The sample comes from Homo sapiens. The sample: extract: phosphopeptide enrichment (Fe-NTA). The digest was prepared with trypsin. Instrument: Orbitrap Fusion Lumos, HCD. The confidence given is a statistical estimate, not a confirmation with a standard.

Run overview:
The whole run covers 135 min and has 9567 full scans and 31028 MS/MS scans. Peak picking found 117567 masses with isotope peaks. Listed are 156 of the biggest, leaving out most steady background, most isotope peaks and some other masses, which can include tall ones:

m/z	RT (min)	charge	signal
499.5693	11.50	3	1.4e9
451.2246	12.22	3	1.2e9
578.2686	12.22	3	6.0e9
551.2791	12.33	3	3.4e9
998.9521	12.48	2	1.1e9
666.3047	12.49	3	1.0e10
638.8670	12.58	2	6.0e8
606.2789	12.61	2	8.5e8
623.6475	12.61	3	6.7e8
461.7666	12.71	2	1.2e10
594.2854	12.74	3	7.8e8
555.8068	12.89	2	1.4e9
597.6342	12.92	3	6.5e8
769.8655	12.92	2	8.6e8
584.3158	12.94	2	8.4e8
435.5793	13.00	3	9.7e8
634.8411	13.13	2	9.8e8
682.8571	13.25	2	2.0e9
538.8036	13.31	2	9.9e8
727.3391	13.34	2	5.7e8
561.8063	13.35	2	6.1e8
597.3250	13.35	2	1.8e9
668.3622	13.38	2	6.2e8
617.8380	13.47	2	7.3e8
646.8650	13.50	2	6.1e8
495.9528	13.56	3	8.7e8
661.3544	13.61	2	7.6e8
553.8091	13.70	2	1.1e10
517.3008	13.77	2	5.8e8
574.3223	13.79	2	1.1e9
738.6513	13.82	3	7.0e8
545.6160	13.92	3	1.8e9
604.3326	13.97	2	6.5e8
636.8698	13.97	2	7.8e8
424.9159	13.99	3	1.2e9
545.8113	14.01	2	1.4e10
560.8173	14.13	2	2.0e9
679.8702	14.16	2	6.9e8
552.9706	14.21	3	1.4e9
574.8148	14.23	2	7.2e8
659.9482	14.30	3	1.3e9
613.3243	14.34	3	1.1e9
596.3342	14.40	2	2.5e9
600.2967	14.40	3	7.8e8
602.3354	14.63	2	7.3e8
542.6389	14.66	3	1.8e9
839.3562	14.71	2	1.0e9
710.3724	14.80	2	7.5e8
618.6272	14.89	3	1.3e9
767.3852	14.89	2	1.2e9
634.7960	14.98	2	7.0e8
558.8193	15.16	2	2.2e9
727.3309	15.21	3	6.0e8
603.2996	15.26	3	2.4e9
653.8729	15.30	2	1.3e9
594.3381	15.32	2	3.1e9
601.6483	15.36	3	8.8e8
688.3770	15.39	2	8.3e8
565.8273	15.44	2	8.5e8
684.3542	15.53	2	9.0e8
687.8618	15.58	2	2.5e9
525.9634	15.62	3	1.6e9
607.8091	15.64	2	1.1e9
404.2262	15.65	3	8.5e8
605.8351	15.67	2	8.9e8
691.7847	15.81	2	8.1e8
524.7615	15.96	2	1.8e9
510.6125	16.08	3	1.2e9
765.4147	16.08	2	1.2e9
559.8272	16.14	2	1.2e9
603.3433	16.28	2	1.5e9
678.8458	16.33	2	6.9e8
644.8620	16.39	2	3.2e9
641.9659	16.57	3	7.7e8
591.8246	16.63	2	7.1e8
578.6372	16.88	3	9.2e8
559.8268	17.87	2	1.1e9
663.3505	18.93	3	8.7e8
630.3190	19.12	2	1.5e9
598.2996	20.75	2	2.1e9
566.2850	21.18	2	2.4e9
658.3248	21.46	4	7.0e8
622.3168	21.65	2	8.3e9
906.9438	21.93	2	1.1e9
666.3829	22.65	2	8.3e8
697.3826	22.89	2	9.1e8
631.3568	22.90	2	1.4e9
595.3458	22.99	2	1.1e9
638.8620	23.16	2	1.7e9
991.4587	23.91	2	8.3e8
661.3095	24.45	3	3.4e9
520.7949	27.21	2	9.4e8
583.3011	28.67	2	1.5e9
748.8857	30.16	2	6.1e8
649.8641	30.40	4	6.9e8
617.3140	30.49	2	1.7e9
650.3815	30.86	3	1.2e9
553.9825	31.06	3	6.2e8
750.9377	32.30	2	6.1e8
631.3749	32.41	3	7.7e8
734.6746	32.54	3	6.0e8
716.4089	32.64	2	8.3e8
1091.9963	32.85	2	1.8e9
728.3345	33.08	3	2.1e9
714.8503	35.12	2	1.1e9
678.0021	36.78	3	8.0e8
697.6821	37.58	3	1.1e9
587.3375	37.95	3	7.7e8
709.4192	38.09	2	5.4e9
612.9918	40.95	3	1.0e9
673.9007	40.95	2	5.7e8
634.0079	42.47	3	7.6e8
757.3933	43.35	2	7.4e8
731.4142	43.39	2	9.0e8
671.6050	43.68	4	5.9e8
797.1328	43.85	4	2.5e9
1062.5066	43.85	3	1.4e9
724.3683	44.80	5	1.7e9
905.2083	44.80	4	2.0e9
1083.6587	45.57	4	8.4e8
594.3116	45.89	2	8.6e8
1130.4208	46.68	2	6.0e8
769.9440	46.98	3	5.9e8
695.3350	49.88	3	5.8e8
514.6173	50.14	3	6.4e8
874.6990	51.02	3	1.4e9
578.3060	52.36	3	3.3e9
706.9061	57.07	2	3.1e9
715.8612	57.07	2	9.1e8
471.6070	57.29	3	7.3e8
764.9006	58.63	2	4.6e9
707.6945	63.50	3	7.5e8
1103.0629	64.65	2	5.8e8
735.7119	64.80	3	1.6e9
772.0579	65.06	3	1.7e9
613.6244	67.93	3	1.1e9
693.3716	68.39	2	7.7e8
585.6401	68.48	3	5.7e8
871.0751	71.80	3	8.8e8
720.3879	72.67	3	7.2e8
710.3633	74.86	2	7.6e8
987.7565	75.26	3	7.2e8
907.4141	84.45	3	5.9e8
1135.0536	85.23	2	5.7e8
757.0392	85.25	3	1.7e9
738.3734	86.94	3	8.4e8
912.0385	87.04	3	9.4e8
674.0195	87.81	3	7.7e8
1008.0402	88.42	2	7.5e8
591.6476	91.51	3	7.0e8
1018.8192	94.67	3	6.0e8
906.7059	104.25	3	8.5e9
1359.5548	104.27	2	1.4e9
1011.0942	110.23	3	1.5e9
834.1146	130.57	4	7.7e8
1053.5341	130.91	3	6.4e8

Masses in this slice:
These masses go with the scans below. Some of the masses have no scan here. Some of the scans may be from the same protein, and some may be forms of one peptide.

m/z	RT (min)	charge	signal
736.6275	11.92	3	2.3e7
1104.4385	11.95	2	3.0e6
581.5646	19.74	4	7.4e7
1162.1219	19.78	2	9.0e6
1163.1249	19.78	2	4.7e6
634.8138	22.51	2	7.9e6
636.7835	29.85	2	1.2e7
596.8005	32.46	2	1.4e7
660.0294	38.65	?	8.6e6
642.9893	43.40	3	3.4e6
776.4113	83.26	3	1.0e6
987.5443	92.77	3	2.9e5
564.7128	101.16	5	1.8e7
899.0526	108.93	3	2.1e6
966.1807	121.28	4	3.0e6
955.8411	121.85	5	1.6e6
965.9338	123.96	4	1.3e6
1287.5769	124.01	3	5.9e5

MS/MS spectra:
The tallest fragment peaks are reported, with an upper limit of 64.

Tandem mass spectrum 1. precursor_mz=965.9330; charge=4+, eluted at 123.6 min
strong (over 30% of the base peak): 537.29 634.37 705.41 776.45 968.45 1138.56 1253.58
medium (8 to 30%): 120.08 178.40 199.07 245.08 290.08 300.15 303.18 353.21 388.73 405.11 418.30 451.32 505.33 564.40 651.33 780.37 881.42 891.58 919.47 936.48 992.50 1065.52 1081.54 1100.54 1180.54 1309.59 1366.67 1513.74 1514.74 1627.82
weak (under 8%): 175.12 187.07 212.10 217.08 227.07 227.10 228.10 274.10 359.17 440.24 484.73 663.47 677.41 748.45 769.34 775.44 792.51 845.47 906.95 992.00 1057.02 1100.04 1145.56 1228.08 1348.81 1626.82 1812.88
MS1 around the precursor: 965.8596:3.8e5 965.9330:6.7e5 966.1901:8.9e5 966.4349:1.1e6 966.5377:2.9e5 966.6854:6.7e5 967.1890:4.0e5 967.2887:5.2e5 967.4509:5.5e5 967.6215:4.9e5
Proposed peptide: (tmtpro)-LSEAAC(cam)EDEDS(ph)ASEGLGELFLDGLSTENPHGAR
Match probability: 85%
Other possibilities: (tmtpro)-LSEAAC(cam)EDEDSAS(ph)EGLGELFLDGLSTENPHGAR (prob. 10%)
Identified fragments (top candidate): [(776.45, "b5"), (705.41, "b4"), (1138.56, "y11"), (968.45, "y9"), (634.37, "b3"), (1253.58, "y12"), (537.29, "y5"), (936.48, "b6"), (1065.52, "b7"), (1366.67, "y13"), (1514.74, "y14 M+1"), (1513.74, "y14"), (418.30, "b1"), (1180.54, "b8"), (881.42, "y8"), (303.18, "y3"), (651.33, "y6"), (405.11, "int(C(cam)ED)"), (1309.59, "b9"), (1100.54, "y21^2 M+1"), (992.50, "y19^2 M+1"), (300.15, "int(EGL)"), (1081.54, "y10"), (505.33, "b2"), (780.37, "y7"), (1627.82, "y15 M+1"), (290.08, "int(C(cam)E)"), (245.08, "int(ED)"), (120.08, "imm(F)"), (199.07, "int(SE-H2O)"), (992.00, "y19^2"), (1626.82, "y15"), (906.95, "y17^2"), (187.07, "int(EG)"), (274.10, "int(SEG)"), (1812.88, "y17"), (175.12, "y1"), (212.10, "int(NP)"), (748.45, "a5"), (227.07, "int(ED-H2O)"), (1100.04, "y21^2"), (217.08, "int(SE)"), (440.24, "y4"), (484.73, "y9^2"), (677.41, "a4")]

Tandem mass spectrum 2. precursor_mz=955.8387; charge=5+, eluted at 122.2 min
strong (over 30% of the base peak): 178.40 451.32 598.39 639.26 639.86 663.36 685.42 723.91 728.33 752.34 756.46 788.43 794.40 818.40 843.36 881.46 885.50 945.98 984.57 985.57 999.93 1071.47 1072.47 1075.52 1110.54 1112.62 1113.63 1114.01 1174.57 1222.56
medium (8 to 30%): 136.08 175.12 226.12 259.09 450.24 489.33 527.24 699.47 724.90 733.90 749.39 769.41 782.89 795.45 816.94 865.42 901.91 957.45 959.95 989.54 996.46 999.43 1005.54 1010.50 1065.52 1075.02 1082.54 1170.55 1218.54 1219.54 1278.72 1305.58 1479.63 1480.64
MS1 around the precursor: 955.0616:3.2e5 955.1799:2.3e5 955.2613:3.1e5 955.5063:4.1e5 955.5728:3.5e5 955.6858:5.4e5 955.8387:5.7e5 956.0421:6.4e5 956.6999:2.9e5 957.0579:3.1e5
Proposed peptide: (tmtpro)-K(tmtpro)EPDAEPAEGEEEEAQPAATDAPNGDLT(ph)PEMILSMMDR via the M+2 peak
Match probability: 55%
Other possibilities: (tmtpro)-K(tmtpro)EPDAEPAEGEEEEAQPAAT(ph)DAPN(deam)GDLTPEMILSMMDR via the M+1 peak (prob. 30%)
Identified fragments (top candidate): [(639.86, "b6^2"), (1222.56, "y10"), (881.46, "b11^2"), (788.43, "b9^2"), (752.34, "y6"), (1075.52, "b14^2 M+1"), (1174.57, "b16^2"), (1110.54, "b15^2"), (639.26, "y5"), (945.98, "b12^2"), (723.91, "b8^2"), (175.12, "y1"), (1075.02, "b14^2"), (996.46, "y8"), (865.42, "y7"), (1010.50, "b13^2"), (816.94, "b10^2"), (1278.72, "b6"), (527.24, "int(PAATDA)")]

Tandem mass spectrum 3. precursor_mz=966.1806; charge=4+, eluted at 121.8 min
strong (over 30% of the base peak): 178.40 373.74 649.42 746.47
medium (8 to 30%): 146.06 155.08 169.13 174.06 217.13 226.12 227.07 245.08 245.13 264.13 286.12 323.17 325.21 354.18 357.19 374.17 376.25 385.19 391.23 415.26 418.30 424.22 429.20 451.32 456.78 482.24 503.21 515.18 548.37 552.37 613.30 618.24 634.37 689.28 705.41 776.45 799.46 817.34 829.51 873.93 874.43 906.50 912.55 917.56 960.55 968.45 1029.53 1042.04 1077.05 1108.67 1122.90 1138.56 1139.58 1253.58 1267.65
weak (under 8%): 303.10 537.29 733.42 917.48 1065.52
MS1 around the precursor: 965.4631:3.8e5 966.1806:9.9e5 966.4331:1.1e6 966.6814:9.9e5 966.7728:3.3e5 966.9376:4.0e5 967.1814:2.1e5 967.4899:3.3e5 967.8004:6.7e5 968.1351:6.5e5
Proposed peptide: (tmtpro)-LSEAAC(cam)EDEDS(ph)ASEGLGELFLDGLSTENPHGAR via the M+1 peak
Match probability: 50%
Other possibilities: (tmtpro)-LSEAAC(cam)EDEDSAS(ph)EGLGELFLDGLSTENPHGAR via the M+1 peak (prob. 40%)
Identified fragments (top candidate): [(776.45, "b5"), (705.41, "b4"), (968.45, "y9"), (634.37, "b3"), (1138.56, "y11"), (1253.58, "y12"), (418.30, "b1"), (1065.52, "b7"), (537.29, "y5")]

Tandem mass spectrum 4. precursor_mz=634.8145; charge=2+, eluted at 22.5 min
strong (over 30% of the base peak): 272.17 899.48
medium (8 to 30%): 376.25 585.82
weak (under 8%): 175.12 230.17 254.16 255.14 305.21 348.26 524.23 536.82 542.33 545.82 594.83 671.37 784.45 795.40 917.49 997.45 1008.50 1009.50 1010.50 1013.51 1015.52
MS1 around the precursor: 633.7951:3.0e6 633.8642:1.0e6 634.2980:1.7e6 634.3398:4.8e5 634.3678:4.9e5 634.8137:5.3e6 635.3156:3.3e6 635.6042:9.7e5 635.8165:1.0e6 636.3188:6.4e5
Proposed peptide: (tmtpro)-APS(ph)EIDPR
Match probability: 99%
Identified fragments: [(272.17, "y2"), (899.48, "b6-H3PO4"), (376.25, "b1"), (585.82, "precursor-H3PO4^2"), (175.12, "y1"), (255.14, "y2-NH3"), (997.45, "b6"), (795.40, "y7-H3PO4"), (348.26, "a1"), (671.37, "b4-H3PO4"), (254.16, "y2-H2O"), (305.21, "intact tag"), (784.45, "b5-H3PO4"), (542.33, "b3-H3PO4")]

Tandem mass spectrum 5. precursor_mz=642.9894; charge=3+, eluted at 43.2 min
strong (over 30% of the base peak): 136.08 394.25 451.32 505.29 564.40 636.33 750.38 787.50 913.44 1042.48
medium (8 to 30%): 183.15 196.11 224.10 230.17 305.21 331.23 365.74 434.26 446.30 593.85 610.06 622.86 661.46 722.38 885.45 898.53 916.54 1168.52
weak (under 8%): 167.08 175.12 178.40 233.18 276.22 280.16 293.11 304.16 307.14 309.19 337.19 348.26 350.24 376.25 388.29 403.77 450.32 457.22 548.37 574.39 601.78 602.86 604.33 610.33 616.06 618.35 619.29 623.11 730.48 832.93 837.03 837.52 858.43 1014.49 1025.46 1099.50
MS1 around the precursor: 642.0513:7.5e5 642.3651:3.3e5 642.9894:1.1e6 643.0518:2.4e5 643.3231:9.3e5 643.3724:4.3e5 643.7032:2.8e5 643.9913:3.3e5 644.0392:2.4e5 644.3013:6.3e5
Proposed peptide: no reliable match

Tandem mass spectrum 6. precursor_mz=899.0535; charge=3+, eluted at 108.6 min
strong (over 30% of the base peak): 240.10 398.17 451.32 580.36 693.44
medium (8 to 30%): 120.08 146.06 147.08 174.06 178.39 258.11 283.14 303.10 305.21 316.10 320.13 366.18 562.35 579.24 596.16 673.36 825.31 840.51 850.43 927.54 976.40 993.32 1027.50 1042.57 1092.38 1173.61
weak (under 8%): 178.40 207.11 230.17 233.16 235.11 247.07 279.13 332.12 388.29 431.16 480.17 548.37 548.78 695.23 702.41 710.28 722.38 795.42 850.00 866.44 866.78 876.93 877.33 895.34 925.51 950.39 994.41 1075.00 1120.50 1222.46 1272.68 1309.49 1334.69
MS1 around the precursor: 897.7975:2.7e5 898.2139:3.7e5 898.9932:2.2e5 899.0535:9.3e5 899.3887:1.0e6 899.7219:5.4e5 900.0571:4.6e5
Proposed peptide: (ac)-MEQPGQDPTS(ph)DDVMDSFLEK(tmtpro)
Match probability: 70%
Other possibilities: (ac)-MEQPGQDPT(ph)SDDVMDSFLEK(tmtpro) (prob. 30%)
Identified fragments (top candidate): [(580.36, "y2"), (451.32, "y1"), (693.44, "y3"), (398.17, "int(PGQD)"), (240.10, "int(EQ-H2O)"), (258.11, "int(EQ)"), (120.08, "imm(F)"), (174.06, "b1"), (303.10, "b2"), (283.14, "int(QPG)"), (840.51, "y4"), (927.54, "y5"), (146.06, "a1"), (1042.57, "y6"), (1173.61, "y7"), (562.35, "y2-H2O"), (596.16, "int(PTS(ph)DD)"), (305.21, "intact tag"), (247.07, "int(MD)"), (431.16, "b3"), (207.11, "int(SF-CO)"), (1272.68, "y8"), (235.11, "int(SF)"), (695.23, "int(PTS(ph)DDV)")]

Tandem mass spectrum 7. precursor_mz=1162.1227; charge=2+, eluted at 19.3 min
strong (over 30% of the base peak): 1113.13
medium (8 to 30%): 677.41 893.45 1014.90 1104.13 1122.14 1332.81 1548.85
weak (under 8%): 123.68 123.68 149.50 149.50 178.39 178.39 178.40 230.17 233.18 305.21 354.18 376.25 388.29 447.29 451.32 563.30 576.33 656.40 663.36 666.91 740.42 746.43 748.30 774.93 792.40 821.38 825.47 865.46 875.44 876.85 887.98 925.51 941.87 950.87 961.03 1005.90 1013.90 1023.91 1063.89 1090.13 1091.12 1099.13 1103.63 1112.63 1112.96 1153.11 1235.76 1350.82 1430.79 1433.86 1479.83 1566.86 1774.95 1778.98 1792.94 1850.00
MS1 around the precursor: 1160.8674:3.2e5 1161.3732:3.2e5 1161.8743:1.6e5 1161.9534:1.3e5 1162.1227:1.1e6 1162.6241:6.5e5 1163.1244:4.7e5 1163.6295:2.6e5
Proposed peptide: (tmtpro)-AAESETPGK(tmtpro)S(ph)PEK(tmtpro)
Match probability: 99%
Identified fragments: [(1113.13, "precursor-H3PO4^2"), (677.41, "y3"), (893.45, "b6"), (1332.81, "y7-H3PO4"), (1548.85, "b10-H3PO4"), (792.40, "b5"), (451.32, "y1"), (376.25, "b1"), (576.33, "b3"), (774.93, "b10-H3PO4^2"), (305.21, "intact tag"), (666.91, "y7-H3PO4^2"), (1479.83, "b9"), (1153.11, "precursor-H2O^2"), (746.43, "y4-H3PO4"), (1430.79, "y7"), (447.29, "b2"), (1433.86, "y8-H3PO4"), (663.36, "b4"), (925.51, "y12-H3PO4^2"), (825.47, "y10-H3PO4^2"), (865.46, "y10-H2O^2"), (1850.00, "y12-H3PO4"), (875.44, "b6-H2O"), (1774.95, "b12-H3PO4"), (887.98, "b12-H3PO4^2"), (1235.76, "y6-H3PO4"), (740.42, "b9^2"), (1778.98, "y11-H3PO4")]

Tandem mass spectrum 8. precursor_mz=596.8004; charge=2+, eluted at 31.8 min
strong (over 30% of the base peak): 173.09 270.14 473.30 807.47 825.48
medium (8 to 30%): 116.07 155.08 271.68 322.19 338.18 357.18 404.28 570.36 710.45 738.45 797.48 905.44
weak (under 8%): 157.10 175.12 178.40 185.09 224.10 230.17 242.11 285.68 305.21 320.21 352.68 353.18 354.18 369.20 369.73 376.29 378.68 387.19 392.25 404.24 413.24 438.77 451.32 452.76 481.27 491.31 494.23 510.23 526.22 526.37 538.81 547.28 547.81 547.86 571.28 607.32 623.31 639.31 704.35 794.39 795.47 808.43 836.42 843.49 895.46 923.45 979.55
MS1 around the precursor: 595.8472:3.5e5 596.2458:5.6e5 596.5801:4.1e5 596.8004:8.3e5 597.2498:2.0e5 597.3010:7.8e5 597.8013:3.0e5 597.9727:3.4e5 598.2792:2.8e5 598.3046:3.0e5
Proposed peptide: (tmtpro)-VS(ph)PPASPGP
Match probability: 99%
Identified fragments: [(270.14, "y3"), (473.30, "b2-H3PO4"), (173.09, "y2"), (825.48, "b6-H3PO4"), (905.44, "b6-H2O"), (155.08, "y2-H2O"), (116.07, "y1"), (738.45, "b5-H3PO4"), (404.28, "b1"), (357.18, "y4"), (570.36, "b3-H3PO4"), (305.21, "intact tag"), (836.42, "b5"), (923.45, "b6"), (571.28, "b2"), (376.29, "a1"), (242.11, "int(SPG)"), (353.18, "int(PPAS)"), (979.55, "b8-H3PO4"), (185.09, "int(SP)"), (808.43, "a5"), (157.10, "int(SP-CO)"), (547.81, "precursor-H3PO4^2"), (895.46, "a6"), (224.10, "int(SPG-H2O)")]

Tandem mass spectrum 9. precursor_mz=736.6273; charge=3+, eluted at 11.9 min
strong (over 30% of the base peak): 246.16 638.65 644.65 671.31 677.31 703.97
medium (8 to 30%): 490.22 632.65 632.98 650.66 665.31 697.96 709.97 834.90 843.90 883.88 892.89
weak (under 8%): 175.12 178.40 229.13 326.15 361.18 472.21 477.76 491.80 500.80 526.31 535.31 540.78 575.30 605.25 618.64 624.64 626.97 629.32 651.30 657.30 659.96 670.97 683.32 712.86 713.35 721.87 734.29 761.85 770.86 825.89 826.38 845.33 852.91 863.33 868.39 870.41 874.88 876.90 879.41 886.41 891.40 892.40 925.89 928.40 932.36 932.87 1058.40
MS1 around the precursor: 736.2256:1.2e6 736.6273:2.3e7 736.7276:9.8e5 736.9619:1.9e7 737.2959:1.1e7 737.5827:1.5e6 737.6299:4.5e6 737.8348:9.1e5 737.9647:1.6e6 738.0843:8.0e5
Proposed peptide: (tmtpro)-RAS(ph)VRGS(ph)S(ph)EEDEDAR
Match probability: 90%
Identified fragments: [(246.16, "y2"), (703.97, "precursor-H3PO4^3"), (490.22, "y4"), (175.12, "y1"), (932.87, "b13-H3PO4^2"), (932.36, "y8-H3PO4"), (540.78, "b7-H3PO4^2"), (472.21, "y4-H2O"), (734.29, "y6"), (863.33, "y7"), (605.25, "y5"), (361.18, "y3"), (477.76, "b5^2"), (845.33, "y7-H2O"), (229.13, "y2-NH3")]

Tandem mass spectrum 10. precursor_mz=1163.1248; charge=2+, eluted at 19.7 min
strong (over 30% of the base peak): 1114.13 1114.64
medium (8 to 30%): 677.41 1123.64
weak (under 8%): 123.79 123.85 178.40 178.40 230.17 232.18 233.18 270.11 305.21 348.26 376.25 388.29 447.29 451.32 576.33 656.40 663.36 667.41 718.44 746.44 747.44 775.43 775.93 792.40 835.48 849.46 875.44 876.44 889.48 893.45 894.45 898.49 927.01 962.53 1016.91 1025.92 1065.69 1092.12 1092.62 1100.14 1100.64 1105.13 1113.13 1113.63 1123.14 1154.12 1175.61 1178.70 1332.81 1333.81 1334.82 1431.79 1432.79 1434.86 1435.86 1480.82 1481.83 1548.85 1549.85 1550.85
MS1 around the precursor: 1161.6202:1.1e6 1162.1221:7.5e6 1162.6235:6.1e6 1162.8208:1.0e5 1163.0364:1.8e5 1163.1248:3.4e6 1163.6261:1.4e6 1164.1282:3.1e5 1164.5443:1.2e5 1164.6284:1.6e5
Proposed peptide: (tmtpro)-AAESETPGK(tmtpro)S(ph)PEK(tmtpro) via the M+2 peak
Match probability: 90%
Identified fragments: [(1114.64, "precursor-H3PO4^2 M+3"), (1114.13, "precursor-H3PO4^2 M+2"), (677.41, "y3"), (1334.82, "y7-H3PO4 M+2"), (1333.81, "y7-H3PO4 M+1"), (894.45, "b6 M+1"), (1550.85, "b10-H3PO4 M+2"), (451.32, "y1"), (376.25, "b1"), (893.45, "b6"), (1113.63, "precursor-H3PO4^2 M+1"), (305.21, "intact tag"), (792.40, "b5"), (1549.85, "b10-H3PO4 M+1"), (576.33, "b3"), (1332.81, "y7-H3PO4"), (447.29, "b2"), (747.44, "y4-H3PO4 M+1"), (876.44, "b6-H2O M+1"), (663.36, "b4"), (746.44, "y4-H3PO4"), (1548.85, "b10-H3PO4"), (875.44, "b6-H2O"), (1113.13, "precursor-H3PO4^2"), (348.26, "a1")]

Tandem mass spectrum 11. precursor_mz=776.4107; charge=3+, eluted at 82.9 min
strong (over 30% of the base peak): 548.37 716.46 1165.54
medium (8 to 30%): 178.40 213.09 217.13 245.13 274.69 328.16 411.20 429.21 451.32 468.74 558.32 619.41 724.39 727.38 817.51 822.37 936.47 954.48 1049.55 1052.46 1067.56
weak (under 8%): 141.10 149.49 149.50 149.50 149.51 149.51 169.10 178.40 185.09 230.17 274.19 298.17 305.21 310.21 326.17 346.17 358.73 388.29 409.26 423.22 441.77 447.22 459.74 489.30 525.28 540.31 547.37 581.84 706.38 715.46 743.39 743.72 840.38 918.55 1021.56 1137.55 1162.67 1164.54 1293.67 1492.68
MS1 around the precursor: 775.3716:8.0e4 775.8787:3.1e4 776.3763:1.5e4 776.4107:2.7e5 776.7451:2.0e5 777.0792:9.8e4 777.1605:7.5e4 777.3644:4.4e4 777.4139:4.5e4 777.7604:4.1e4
Proposed peptide: (tmtpro)-PSS(ph)PSPDLPFTTPAPK(tmtpro)
Match probability: 95%
Identified fragments: [(548.37, "y2"), (716.46, "y4"), (1165.54, "b8"), (822.37, "b5-H2O"), (328.16, "int(PFT-H2O)"), (558.32, "b3-H3PO4"), (1052.46, "b7"), (217.13, "int(PF-CO)"), (274.69, "y2^2"), (1067.56, "b8-H3PO4"), (451.32, "y1"), (619.41, "y3"), (245.13, "int(PF)"), (213.09, "int(PD)"), (954.48, "b7-H3PO4"), (817.51, "y5"), (358.73, "y4^2"), (169.10, "int(PA)"), (141.10, "int(PA-CO)"), (185.09, "int(PS)"), (840.38, "b5"), (346.17, "int(PFT)"), (326.17, "int(PDL)"), (1137.55, "a8"), (1162.67, "y8"), (409.26, "y5^2"), (918.55, "y6"), (305.21, "intact tag"), (447.22, "int(PFTT)"), (489.30, "b2"), (581.84, "y8^2"), (310.21, "y3^2"), (423.22, "int(PDLP)")]

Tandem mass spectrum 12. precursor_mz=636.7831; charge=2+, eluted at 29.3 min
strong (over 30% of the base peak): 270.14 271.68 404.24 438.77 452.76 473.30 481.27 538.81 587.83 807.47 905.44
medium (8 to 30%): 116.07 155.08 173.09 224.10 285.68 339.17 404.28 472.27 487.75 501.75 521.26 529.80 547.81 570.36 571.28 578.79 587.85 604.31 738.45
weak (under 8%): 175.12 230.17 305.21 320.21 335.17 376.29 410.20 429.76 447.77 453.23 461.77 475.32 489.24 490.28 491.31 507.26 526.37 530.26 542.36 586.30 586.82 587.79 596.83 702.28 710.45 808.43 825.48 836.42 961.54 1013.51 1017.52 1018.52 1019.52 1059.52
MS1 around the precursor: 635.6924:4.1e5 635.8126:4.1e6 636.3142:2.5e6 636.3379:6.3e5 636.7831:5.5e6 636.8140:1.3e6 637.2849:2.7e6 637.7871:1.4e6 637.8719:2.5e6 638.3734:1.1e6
Against scan 8, the neutral mass is about 79.97 Da heavier. Recurring here: that scan's b1, b2, b5, y1, y2 and y3.
Proposed peptide: (tmtpro)-VS(ph)PPAS(ph)PGP
Match probability: 99%
Identified fragments: [(473.30, "b2-H3PO4"), (270.14, "y3"), (905.44, "b6-H3PO4"), (173.09, "y2"), (604.31, "y7-H3PO4"), (570.36, "b3-H3PO4"), (339.17, "y4-H3PO4"), (116.07, "y1"), (738.45, "b5-H3PO4"), (155.08, "y2-H2O"), (404.28, "b1"), (571.28, "b2"), (836.42, "b5"), (410.20, "y5-H3PO4"), (507.26, "y6-H3PO4"), (376.29, "a1"), (305.21, "intact tag"), (1059.52, "b8-H3PO4"), (587.79, "precursor-H3PO4^2"), (702.28, "y7"), (808.43, "a5")]

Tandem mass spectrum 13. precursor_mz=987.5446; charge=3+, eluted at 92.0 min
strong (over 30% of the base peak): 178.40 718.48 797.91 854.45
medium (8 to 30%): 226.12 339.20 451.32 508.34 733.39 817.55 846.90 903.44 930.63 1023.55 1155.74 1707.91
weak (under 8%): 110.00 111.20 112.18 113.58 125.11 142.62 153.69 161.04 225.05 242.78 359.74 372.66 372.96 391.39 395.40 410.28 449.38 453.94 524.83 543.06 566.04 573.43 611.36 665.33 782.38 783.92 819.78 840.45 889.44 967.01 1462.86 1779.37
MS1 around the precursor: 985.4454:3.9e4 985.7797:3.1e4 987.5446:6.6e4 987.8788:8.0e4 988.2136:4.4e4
Proposed peptide: (tmtpro)-K(tmtpro)ATNES(ph)EDEIPQLVPIGK(tmtpro)
Match probability: 85%
Other possibilities: (tmtpro)-K(tmtpro)AT(ph)NESEDEIPQLVPIGK(tmtpro) (prob. 10%)
Identified fragments (top candidate): [(718.48, "y4"), (854.45, "b10-H3PO4^2"), (797.91, "b9-H3PO4^2"), (817.55, "y5"), (508.34, "y2"), (1155.74, "y8"), (339.20, "int(IPQ)"), (903.44, "b10^2"), (846.90, "b9^2"), (226.12, "int(PQ)"), (1707.91, "b10-H3PO4"), (930.63, "y6"), (733.39, "b8-H3PO4^2"), (451.32, "y1"), (1023.55, "b13-H3PO4^2"), (967.01, "b12-H3PO4^2"), (359.74, "y4^2"), (611.36, "b6-H3PO4^2"), (782.38, "b8^2")]

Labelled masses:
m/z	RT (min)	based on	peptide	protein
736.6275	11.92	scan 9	(tmtpro)-RAS(ph)VRGS(ph)S(ph)EEDEDAR	LEMD2
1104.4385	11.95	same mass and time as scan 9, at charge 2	(tmtpro)-RAS(ph)VRGS(ph)S(ph)EEDEDAR	LEMD2
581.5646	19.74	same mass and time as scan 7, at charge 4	(tmtpro)-AAESETPGK(tmtpro)S(ph)PEK(tmtpro)	RSL1D1
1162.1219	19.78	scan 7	(tmtpro)-AAESETPGK(tmtpro)S(ph)PEK(tmtpro)	RSL1D1
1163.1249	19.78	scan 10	(tmtpro)-AAESETPGK(tmtpro)S(ph)PEK(tmtpro) via the M+2 peak	RSL1D1
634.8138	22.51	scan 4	(tmtpro)-APS(ph)EIDPR	TTC4
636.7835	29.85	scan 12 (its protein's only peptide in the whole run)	(tmtpro)-VS(ph)PPAS(ph)PGP	MMACHC (rests on one peptide)
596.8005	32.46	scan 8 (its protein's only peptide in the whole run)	(tmtpro)-VS(ph)PPASPGP	MMACHC (rests on one peptide)
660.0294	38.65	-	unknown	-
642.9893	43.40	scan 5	unknown	-
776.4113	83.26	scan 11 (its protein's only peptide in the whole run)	(tmtpro)-PSS(ph)PSPDLPFTTPAPK(tmtpro)	MMACHC (rests on one peptide)
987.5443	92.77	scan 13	(tmtpro)-K(tmtpro)ATNES(ph)EDEIPQLVPIGK(tmtpro) (site uncertain)	RSL1D1
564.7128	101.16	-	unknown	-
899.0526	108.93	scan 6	(ac)-MEQPGQDPTS(ph)DDVMDSFLEK(tmtpro) (site uncertain)	TTC4
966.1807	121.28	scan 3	(tmtpro)-LSEAAC(cam)EDEDS(ph)ASEGLGELFLDGLSTENPHGAR via the M+1 peak (site uncertain)	TTC4
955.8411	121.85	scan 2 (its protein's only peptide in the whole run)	(tmtpro)-K(tmtpro)EPDAEPAEGEEEEAQPAATDAPNGDLT(ph)PEMILSMMDR via the M+2 peak (modification uncertain)	CTCF (rests on one peptide)
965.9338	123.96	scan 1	(tmtpro)-LSEAAC(cam)EDEDS(ph)ASEGLGELFLDGLSTENPHGAR (site uncertain)	TTC4
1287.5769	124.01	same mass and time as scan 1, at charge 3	(tmtpro)-LSEAAC(cam)EDEDS(ph)ASEGLGELFLDGLSTENPHGAR (site uncertain)	TTC4

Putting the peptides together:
- Scans 1, 3, 4 and 6: 3 peptides of Tetratricopeptide repeat protein 4 (TTC4, O95801). These scans cover residues 1-20, 49-56 and 233-265 of its 387 residues.
- Scans 7, 10 and 13: 2 peptides of Ribosomal L1 domain-containing protein 1 (RSL1D1, O76021). These scans cover residues 356-373 and 418-430 of its 490 residues.
- Scans 8, 11 and 12: 2 peptides of Cyanocobalamin reductase / alkylcobalamin dealkylase (MMACHC, Q9Y4U1). These scans cover residues 243-258 and 274-282 of its 282 residues.